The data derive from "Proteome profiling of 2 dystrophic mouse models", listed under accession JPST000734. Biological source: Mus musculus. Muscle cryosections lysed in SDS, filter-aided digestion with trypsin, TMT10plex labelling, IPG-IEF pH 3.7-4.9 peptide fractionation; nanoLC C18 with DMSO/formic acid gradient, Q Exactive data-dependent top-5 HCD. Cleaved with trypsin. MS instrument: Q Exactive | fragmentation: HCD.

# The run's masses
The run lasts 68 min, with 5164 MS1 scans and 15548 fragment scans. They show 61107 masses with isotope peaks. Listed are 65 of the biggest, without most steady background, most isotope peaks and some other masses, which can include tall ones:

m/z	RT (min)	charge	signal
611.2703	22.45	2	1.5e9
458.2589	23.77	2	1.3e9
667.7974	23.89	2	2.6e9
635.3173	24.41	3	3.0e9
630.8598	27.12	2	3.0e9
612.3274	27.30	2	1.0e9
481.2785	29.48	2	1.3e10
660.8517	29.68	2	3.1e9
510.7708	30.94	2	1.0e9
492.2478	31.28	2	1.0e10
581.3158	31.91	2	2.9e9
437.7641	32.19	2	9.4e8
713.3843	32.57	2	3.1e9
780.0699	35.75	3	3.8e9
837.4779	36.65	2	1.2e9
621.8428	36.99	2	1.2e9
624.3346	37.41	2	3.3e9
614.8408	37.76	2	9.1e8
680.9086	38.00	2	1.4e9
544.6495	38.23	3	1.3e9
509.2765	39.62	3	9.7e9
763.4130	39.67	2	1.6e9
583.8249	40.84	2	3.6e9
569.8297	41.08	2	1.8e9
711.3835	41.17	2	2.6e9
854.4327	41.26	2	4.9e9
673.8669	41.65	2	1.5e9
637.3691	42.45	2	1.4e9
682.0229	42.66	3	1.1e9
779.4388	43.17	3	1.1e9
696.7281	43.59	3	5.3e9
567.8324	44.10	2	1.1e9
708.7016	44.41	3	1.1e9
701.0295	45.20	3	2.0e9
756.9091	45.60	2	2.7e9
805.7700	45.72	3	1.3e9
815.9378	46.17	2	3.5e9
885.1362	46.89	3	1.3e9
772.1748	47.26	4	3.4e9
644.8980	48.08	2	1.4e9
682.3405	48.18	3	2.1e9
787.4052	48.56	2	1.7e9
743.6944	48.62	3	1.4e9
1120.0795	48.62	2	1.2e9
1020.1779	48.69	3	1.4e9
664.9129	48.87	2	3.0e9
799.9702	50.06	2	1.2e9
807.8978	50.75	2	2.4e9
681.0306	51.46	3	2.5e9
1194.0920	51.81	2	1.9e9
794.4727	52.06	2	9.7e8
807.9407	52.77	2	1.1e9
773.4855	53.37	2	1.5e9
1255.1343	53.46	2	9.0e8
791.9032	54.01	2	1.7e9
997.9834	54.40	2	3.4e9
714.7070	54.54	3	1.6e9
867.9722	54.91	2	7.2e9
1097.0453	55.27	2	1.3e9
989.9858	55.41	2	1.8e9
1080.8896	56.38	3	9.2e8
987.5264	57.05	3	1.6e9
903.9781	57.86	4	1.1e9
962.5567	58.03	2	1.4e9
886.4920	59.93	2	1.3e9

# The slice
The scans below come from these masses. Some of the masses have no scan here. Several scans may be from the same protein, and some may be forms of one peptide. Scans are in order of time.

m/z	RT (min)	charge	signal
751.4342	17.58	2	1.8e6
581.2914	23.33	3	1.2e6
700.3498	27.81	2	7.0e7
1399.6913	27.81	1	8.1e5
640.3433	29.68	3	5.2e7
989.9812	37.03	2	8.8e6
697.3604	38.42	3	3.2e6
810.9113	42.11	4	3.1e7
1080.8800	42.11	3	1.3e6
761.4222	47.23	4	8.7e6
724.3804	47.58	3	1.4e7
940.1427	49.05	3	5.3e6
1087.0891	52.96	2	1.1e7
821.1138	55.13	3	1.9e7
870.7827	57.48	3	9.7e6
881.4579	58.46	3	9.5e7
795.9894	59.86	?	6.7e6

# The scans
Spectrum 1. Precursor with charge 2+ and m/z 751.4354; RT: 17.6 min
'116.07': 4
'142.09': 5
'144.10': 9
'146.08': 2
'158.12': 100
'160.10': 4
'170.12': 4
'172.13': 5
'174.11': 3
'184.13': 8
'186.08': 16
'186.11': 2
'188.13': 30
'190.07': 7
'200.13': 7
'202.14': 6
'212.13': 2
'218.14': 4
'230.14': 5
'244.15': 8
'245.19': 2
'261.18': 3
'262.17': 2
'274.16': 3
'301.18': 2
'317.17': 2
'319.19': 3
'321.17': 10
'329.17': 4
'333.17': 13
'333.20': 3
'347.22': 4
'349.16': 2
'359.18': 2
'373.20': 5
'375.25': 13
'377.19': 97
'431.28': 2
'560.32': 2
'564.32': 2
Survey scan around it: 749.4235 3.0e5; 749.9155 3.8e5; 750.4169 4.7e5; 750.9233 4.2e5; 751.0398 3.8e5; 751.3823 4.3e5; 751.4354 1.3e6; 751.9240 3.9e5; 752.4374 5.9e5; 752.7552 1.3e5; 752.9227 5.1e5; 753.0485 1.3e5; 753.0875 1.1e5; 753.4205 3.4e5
Call: none found

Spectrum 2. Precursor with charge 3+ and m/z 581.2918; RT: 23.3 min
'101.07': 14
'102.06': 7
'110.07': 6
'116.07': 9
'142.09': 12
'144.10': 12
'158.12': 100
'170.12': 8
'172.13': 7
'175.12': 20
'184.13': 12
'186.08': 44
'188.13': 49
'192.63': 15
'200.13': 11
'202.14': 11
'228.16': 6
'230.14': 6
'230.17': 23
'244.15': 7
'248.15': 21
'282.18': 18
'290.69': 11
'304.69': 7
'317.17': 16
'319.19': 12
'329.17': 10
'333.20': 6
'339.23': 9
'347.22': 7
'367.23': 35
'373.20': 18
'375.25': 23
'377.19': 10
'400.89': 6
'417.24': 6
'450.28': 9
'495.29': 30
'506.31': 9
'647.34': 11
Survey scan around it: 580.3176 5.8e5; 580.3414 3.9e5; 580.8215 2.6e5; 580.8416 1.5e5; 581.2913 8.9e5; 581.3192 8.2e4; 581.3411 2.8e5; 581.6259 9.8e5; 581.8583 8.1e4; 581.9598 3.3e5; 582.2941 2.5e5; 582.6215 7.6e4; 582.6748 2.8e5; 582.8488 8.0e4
Call: [TMT6plex]-HQLEDQDTEIER, high, 99%
Assigned peaks: 175.12 is y1+, 417.24 is y3+, 647.34 is y5+, 367.23 is b1+, 495.29 is b2+, 248.15 is b2++, 304.69 is b3++, 339.23 is a1+, 101.07 is Q immonium, 102.06 is E immonium, 110.07 is H immonium, 230.17 is intact tag

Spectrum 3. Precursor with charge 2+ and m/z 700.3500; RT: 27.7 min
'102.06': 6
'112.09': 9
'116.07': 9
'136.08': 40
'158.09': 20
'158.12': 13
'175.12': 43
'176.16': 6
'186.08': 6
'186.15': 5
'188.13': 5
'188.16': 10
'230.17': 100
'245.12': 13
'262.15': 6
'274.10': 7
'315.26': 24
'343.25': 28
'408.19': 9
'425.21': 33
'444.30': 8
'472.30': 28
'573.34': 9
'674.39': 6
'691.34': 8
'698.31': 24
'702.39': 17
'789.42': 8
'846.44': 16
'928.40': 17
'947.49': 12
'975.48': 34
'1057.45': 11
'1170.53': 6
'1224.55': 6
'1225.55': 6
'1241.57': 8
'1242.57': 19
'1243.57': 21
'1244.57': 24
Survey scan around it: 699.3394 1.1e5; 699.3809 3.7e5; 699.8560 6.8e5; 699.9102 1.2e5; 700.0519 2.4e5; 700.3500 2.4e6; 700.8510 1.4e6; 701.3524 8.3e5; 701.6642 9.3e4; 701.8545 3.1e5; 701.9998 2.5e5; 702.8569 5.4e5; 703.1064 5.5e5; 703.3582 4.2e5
Call: [TMT6plex]-LQ[Deamidated]TESGEYSR, high, 99%
Assigned peaks: 175.12 is y1+, 262.15 is y2+, 425.21 is y3+, 698.31 is y6+, 928.40 is y8+, 1057.45 is y9+, 343.25 is b1+, 472.30 is b2+, 573.34 is b3+, 702.39 is b4+, 789.42 is b5+, 846.44 is b6+, 975.48 is b7+, 158.09 is y1-NH3+, 245.12 is y2-NH3+, 408.19 is y3-NH3+, 315.26 is a1+, 444.30 is a2+, 674.39 is a4+, 947.49 is a7+, 691.34 is precursor-H2O++, 274.10 is internal ESG, 102.06 is E immonium, 112.09 is R-NH3 immonium, 136.08 is Y immonium, 230.17 is intact tag

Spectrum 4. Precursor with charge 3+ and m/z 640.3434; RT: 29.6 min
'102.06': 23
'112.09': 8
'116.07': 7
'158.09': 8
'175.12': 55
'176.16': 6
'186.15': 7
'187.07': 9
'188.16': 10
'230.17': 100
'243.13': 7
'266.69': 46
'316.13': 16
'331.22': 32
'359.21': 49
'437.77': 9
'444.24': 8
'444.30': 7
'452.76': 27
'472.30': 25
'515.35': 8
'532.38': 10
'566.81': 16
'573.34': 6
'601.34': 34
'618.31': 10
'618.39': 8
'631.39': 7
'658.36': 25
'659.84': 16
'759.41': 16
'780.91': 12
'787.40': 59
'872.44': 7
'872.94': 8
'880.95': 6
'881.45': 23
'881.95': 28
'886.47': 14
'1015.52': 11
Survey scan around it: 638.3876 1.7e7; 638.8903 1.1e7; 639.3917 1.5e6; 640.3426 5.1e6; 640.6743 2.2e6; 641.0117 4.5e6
Call: [TMT6plex]-ELEGEVENEQ[Deamidated]K[TMT6plex]R, medium, 80%; or [TMT6plex]-ELEGEVEN[Deamidated]EQK[TMT6plex]R, very low, 20%
These differ only in where the modification sits.
Assigned peaks (top candidate): 175.12 is y1+, 532.38 is y2+, 266.69 is y2++, 331.22 is y3++, 452.76 is y5++, 566.81 is y7++, 659.84 is y9++, 780.91 is y11++, 359.21 is b1+, 472.30 is b2+, 601.34 is b3+, 658.36 is b4+, 787.40 is b5+, 886.47 is b6+, 1015.52 is b7+, 158.09 is y1-NH3+, 515.35 is y2-NH3+, 444.24 is y5-NH3++, 444.30 is a2+, 573.34 is a3+, 759.41 is a5+, 187.07 is internal EG, 243.13 is internal LE, 102.06 is E immonium, 112.09 is R-NH3 immonium, 230.17 is intact tag

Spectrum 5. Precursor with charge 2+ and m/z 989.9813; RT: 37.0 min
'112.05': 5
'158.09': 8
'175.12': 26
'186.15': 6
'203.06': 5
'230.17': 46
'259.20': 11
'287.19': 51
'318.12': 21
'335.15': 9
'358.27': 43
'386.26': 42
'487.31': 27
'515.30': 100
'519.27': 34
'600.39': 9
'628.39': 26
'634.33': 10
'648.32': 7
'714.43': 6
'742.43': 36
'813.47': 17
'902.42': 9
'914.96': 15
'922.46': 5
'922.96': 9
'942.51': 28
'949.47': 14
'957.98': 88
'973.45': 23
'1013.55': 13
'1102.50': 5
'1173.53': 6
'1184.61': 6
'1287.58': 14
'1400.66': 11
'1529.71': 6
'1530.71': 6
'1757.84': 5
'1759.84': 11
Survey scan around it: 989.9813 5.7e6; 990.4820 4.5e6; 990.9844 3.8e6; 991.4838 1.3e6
Call: [TMT6plex]-GVEINAEAGNM[Oxidation]EAIC[Carbamidomethyl]R, high, 99%
Assigned peaks: 175.12 is y1+, 335.15 is y2+, 519.27 is y4+, 648.32 is y5+, 287.19 is b1+, 386.26 is b2+, 515.30 is b3+, 628.39 is b4+, 742.43 is b5+, 813.47 is b6+, 942.51 is b7+, 1013.55 is b8+, 1184.61 is b10+, 158.09 is y1-NH3+, 318.12 is y2-NH3+, 902.42 is y8-CH4SO+, 973.45 is y9-CH4SO+, 1102.50 is y10-CH4SO+, 1173.53 is y11-CH4SO+, 1287.58 is y12-CH4SO+, 1400.66 is y13-CH4SO+, 1529.71 is y14-CH4SO+, 259.20 is a1+, 358.27 is a2+, 487.31 is a3+, 600.39 is a4+, 714.43 is a5+, 957.98 is precursor-CH4SO++, 230.17 is intact tag, 1530.71 is y14-CH4SO+ isotope

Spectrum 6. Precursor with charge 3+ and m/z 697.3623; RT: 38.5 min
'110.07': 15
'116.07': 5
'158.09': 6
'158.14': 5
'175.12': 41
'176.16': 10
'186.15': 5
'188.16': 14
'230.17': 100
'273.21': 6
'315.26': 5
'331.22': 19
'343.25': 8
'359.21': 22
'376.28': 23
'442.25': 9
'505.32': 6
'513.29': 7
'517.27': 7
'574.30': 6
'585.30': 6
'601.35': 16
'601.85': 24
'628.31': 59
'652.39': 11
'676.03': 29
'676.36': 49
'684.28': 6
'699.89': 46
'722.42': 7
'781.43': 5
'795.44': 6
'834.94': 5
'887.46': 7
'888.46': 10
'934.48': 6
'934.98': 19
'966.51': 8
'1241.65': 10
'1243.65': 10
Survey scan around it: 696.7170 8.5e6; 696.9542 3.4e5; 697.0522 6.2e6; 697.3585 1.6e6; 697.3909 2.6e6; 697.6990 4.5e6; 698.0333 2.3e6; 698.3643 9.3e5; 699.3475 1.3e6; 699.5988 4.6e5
Call: [TMT6plex]-EM[Oxidation]AN[Deamidated]MK[TMT6plex]EEFEK[TMT6plex], fairly high, 90%; or [TMT6plex]-EMAN[Deamidated]M[Oxidation]K[TMT6plex]EEFEK[TMT6plex], very low, 5%
These differ only in where the modification sits.
Assigned peaks (top candidate): 376.28 is y1+, 505.32 is y2+, 652.39 is y3+, 781.43 is y4+, 699.89 is y7++, 359.21 is b1+, 442.25 is b2-CH4SO+, 513.29 is b3-CH4SO+, 628.31 is b4-CH4SO+, 331.22 is a1+, 676.03 is precursor-CH4SO+++, 230.17 is intact tag, 676.36 is precursor-CH4SO+++ isotope

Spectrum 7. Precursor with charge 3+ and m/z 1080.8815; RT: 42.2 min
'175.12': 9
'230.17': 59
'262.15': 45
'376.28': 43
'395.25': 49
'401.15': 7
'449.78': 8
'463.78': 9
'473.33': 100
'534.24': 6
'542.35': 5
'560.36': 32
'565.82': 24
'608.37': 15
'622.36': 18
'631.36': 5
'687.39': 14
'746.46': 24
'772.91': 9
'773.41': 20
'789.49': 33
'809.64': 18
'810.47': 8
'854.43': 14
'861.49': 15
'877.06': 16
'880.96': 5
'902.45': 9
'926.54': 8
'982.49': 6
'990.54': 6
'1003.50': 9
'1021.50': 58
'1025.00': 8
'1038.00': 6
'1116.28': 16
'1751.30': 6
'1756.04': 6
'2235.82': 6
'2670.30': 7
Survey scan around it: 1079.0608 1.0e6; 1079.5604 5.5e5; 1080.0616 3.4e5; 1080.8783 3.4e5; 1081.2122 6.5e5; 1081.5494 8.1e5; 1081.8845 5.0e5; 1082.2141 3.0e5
Call: [TMT6plex]-SK[TMT6plex]DHFGLEGDEESTM[Oxidation]LEDSVSPK[TMT6plex], high, 99%
Assigned peaks: 376.28 is y1+, 473.33 is y2+, 560.36 is y3+, 746.46 is y5+, 861.49 is y6+, 990.54 is y7+, 789.49 is b3+, 395.25 is b3++, 926.54 is b4+, 463.78 is b4++, 565.82 is b6++, 622.36 is b7++, 772.91 is b10++, 542.35 is y3-H2O+, 230.17 is intact tag

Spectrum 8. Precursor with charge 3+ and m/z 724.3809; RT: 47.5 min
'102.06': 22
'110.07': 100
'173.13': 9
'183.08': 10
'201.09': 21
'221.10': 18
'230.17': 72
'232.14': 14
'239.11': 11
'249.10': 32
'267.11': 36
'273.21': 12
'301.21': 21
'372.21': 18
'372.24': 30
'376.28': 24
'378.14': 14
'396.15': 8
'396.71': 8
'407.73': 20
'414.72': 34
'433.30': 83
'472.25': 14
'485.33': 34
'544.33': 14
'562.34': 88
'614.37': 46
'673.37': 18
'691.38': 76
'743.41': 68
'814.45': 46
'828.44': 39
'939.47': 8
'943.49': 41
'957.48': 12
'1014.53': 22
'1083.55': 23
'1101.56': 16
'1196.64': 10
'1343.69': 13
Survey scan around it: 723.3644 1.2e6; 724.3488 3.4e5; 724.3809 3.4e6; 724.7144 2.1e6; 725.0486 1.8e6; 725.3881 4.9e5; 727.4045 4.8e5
Call: [TMT6plex]-AALEEAEASLEHEEGK[TMT6plex], high, 99%
Assigned peaks: 376.28 is y1+, 433.30 is y2+, 562.34 is y3+, 691.38 is y4+, 828.44 is y5+, 414.72 is y5++, 957.48 is y6+, 301.21 is b1+, 372.24 is b2+, 485.33 is b3+, 614.37 is b4+, 743.41 is b5+, 814.45 is b6+, 943.49 is b7+, 1014.53 is b8+, 1101.56 is b9+, 1343.69 is b11+, 544.33 is y3-H2O+, 673.37 is y4-H2O+, 939.47 is y6-H2O+, 1083.55 is b9-H2O+, 1196.64 is b10-H2O+, 273.21 is a1+, 183.08 is internal EA-H2O, 201.09 is internal EA, 239.11 is internal EH-CO, 249.10 is internal EH-H2O, 267.11 is internal EH, 378.14 is internal EHE-H2O, 396.15 is internal EHE, 102.06 is E immonium, 110.07 is H immonium, 230.17 is intact tag

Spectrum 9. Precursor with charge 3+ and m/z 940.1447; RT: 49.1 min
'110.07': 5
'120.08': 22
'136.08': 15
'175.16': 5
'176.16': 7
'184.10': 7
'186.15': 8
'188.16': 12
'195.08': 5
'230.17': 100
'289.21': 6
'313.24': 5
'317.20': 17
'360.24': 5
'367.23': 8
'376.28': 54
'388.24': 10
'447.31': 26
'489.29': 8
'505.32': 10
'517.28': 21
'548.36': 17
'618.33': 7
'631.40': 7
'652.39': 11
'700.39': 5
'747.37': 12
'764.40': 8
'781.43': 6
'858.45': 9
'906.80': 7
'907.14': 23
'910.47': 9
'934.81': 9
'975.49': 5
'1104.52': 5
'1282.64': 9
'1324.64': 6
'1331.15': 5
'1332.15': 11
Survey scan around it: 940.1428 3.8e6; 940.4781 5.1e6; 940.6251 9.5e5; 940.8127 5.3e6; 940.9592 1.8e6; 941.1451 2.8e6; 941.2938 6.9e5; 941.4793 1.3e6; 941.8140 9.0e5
Compared with scan 6, the neutral mass is about 728.35 Da heavier. The peaks in common include scan 6's y1+, y2+, y3+ and y4+.
Call: [TMT6plex]-SAETEK[Succinyl]EMANMK[TMT6plex]EEFEK[TMT6plex], fairly high, 90%
Assigned peaks: 376.28 is y1+, 505.32 is y2+, 652.39 is y3+, 781.43 is y4+, 910.47 is y5+, 317.20 is b1+, 388.24 is b2+, 517.28 is b3+, 618.33 is b4+, 747.37 is b5+, 975.49 is b6+, 1104.52 is b7+, 764.40 is y4-NH3+, 289.21 is a1+, 360.24 is a2+, 489.29 is a3+, 120.08 is F immonium, 230.17 is intact tag

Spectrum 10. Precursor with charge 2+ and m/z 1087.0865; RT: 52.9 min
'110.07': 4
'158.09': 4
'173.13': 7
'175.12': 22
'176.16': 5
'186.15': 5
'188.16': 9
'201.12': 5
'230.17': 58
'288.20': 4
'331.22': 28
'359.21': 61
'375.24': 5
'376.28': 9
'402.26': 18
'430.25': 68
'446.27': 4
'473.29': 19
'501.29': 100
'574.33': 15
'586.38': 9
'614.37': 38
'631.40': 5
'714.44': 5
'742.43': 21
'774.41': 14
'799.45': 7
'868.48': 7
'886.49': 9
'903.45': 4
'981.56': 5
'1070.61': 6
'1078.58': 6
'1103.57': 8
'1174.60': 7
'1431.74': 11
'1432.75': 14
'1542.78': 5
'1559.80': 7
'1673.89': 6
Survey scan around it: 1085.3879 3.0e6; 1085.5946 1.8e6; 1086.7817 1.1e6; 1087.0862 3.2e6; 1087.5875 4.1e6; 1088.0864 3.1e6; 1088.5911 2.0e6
Call: [TMT6plex]-EAAIQGSLASLEAEQASIR, high, 99%
Assigned peaks: 175.12 is y1+, 288.20 is y2+, 375.24 is y3+, 446.27 is y4+, 574.33 is y5+, 774.41 is y7+, 903.45 is y8+, 1103.57 is y10+, 1174.60 is y11+, 1431.74 is y14+, 1559.80 is y15+, 359.21 is b1+, 430.25 is b2+, 501.29 is b3+, 614.37 is b4+, 742.43 is b5+, 799.45 is b6+, 886.49 is b7+, 1070.61 is b9+, 158.09 is y1-NH3+, 1542.78 is y15-NH3+, 868.48 is b7-H2O+, 981.56 is b8-H2O+, 331.22 is a1+, 402.26 is a2+, 473.29 is a3+, 586.38 is a4+, 714.44 is a5+, 1078.58 is precursor-NH3++, 173.13 is internal SL-CO, 201.12 is internal SL, 230.17 is intact tag, 1432.75 is y14+ isotope

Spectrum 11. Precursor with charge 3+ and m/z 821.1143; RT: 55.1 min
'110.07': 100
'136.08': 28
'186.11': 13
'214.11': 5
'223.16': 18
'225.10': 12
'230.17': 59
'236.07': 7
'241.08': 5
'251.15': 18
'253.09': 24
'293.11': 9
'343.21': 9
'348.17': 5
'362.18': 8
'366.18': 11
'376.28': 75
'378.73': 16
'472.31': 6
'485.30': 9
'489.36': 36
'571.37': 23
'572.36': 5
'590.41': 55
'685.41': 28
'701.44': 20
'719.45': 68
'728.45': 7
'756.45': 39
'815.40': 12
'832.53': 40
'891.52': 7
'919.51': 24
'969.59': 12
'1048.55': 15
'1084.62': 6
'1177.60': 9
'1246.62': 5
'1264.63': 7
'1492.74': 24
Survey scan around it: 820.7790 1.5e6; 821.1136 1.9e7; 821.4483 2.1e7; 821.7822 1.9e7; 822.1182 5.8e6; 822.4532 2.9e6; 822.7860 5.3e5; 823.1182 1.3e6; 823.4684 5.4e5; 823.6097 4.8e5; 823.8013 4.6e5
Call: [TMT6plex]-IK[Succinyl]NAYEESLDHLETLK[TMT6plex], fairly high, 90%
Assigned peaks: 376.28 is y1+, 489.36 is y2+, 590.41 is y3+, 719.45 is y4+, 832.53 is y5+, 969.59 is y6+, 485.30 is y6++, 1084.62 is y7+, 571.37 is b2+, 685.41 is b3+, 343.21 is b3++, 756.45 is b4+, 378.73 is b4++, 919.51 is b5+, 1048.55 is b6+, 1177.60 is b7+, 1264.63 is b8+, 1492.74 is b10+, 815.40 is b11++, 701.44 is y4-H2O+, 1246.62 is b8-H2O+, 728.45 is a4+, 891.52 is a5+, 223.16 is internal HL-CO, 225.10 is internal DH-CO, 251.15 is internal HL, 253.09 is internal DH, 293.11 is internal YE, 366.18 is internal LDH, 110.07 is H immonium, 136.08 is Y immonium, 230.17 is intact tag

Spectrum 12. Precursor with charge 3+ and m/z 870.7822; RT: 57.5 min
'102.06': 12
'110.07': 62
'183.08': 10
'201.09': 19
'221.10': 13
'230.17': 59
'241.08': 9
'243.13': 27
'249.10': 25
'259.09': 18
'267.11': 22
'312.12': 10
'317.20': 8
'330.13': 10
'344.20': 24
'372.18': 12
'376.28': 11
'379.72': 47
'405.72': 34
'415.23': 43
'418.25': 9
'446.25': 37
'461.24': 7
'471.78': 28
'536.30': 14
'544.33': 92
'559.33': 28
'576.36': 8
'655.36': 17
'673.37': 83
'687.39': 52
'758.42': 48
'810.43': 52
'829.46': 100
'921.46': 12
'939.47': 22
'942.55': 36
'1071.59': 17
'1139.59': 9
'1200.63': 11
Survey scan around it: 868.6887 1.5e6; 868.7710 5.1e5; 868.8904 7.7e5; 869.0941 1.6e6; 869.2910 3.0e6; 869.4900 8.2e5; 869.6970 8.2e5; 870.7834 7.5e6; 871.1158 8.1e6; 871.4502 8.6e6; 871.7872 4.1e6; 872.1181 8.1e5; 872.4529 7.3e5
Call: [TMT6plex]-SELQAALEEAEASLEHEE[Dehydrated]GK[TMT6plex], fairly high, 85%; or something else, very low, 15%
Assigned peaks: 376.28 is y1+, 544.33 is y3+, 673.37 is y4+, 810.43 is y5+, 405.72 is y5++, 939.47 is y6+, 1139.59 is y8+, 317.20 is b1+, 446.25 is b2+, 559.33 is b3+, 687.39 is b4+, 758.42 is b5+, 829.46 is b6+, 942.55 is b7+, 1071.59 is b8+, 1200.63 is b9+, 655.36 is y4-H2O+, 921.46 is y6-H2O+, 461.24 is y6-H2O++, 418.25 is a2+, 183.08 is internal EA-H2O, 201.09 is internal EA, 241.08 is internal EE[Dehydrated], 243.13 is internal EL, 249.10 is internal EH-H2O, 259.09 is internal EE, 267.11 is internal EH, 312.12 is internal EEA-H2O, 330.13 is internal EEA, 372.18 is internal LEE, 102.06 is E immonium, 110.07 is H immonium, 230.17 is intact tag

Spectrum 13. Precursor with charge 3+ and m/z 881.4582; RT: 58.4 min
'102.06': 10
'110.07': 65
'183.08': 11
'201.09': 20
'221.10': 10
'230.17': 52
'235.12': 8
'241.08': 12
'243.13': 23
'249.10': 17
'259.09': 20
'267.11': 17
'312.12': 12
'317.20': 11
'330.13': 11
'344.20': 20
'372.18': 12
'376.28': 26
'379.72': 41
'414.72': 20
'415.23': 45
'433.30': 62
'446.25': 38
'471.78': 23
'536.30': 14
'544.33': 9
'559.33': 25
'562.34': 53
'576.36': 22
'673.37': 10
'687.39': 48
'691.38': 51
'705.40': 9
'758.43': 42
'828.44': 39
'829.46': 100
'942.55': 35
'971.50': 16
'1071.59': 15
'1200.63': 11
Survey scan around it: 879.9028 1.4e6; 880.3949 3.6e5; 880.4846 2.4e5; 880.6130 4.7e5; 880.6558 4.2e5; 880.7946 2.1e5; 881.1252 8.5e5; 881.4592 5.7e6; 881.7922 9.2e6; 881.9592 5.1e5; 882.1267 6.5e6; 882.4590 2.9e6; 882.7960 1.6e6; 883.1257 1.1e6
Against scan 12, this peptide measures about 32.03 Da heavier. The peaks in common include scan 12's b3+, b4+, b5+, b6+, b7+, b8+, b9+ and y1+. Shifted by that mass: that scan's y6+ to 971.50.
Call: [TMT6plex]-SELQAALEEAEASLE[Methyl]HEEGK[TMT6plex], fairly high, 85%; or something else, very low, 15%
Assigned peaks: 376.28 is y1+, 433.30 is y2+, 562.34 is y3+, 691.38 is y4+, 828.44 is y5+, 414.72 is y5++, 971.50 is y6+, 317.20 is b1+, 446.25 is b2+, 559.33 is b3+, 687.39 is b4+, 758.43 is b5+, 829.46 is b6+, 942.55 is b7+, 1071.59 is b8+, 1200.63 is b9+, 544.33 is y3-H2O+, 673.37 is y4-H2O+, 183.08 is internal EA-H2O, 201.09 is internal EA, 241.08 is internal EE-H2O, 243.13 is internal EL, 249.10 is internal HE-H2O, 259.09 is internal EE, 267.11 is internal HE, 312.12 is internal EEA-H2O, 330.13 is internal EEA, 372.18 is internal LEE, 102.06 is E immonium, 110.07 is H immonium, 230.17 is intact tag

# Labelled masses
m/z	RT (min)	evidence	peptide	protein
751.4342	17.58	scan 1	unknown	-
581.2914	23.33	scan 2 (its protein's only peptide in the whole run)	[TMT6plex]-HQLEDQDTEIER	Rasgrf2 (rests on one peptide)
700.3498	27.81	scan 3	[TMT6plex]-LQ[Deamidated]TESGEYSR	Myh1
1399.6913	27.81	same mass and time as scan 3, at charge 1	[TMT6plex]-LQ[Deamidated]TESGEYSR	Myh1
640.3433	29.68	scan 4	[TMT6plex]-ELEGEVENEQ[Deamidated]K[TMT6plex]R (site uncertain)	Myh1 (or a close relative)
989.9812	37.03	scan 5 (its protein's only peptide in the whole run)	[TMT6plex]-GVEINAEAGNM[Oxidation]EAIC[Carbamidomethyl]R	Sgcd (rests on one peptide)
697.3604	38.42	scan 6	[TMT6plex]-EM[Oxidation]AN[Deamidated]MK[TMT6plex]EEFEK[TMT6plex] (site uncertain)	Myh1
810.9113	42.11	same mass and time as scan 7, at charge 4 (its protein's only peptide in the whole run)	[TMT6plex]-SK[TMT6plex]DHFGLEGDEESTM[Oxidation]LEDSVSPK[TMT6plex]	Tln1 (rests on one peptide)
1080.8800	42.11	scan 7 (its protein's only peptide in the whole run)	[TMT6plex]-SK[TMT6plex]DHFGLEGDEESTM[Oxidation]LEDSVSPK[TMT6plex]	Tln1 (rests on one peptide)
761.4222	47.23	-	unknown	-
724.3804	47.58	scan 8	[TMT6plex]-AALEEAEASLEHEEGK[TMT6plex]	Myh1 (or a close relative)
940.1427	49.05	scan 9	[TMT6plex]-SAETEK[Succinyl]EMANMK[TMT6plex]EEFEK[TMT6plex]	Myh1
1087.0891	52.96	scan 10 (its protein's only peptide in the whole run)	[TMT6plex]-EAAIQGSLASLEAEQASIR	Fyco1 (rests on one peptide)
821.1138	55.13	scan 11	[TMT6plex]-IK[Succinyl]NAYEESLDHLETLK[TMT6plex]	Myh1
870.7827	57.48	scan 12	[TMT6plex]-SELQAALEEAEASLEHEE[Dehydrated]GK[TMT6plex]	Myh1
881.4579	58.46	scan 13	[TMT6plex]-SELQAALEEAEASLE[Methyl]HEEGK[TMT6plex]	Myh1
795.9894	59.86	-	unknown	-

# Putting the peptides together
- Scans 3, 4, 6, 8, 9, 11, 12 and 13: 7 peptides of Myosin-1 (Myh1, Q5SX40). These scans cover residues 849-865, 1287-1296, 1491-1506, 1545-1564 and 1828-1839 of its 1942 residues. 2 of the peptides could also come from a close relative.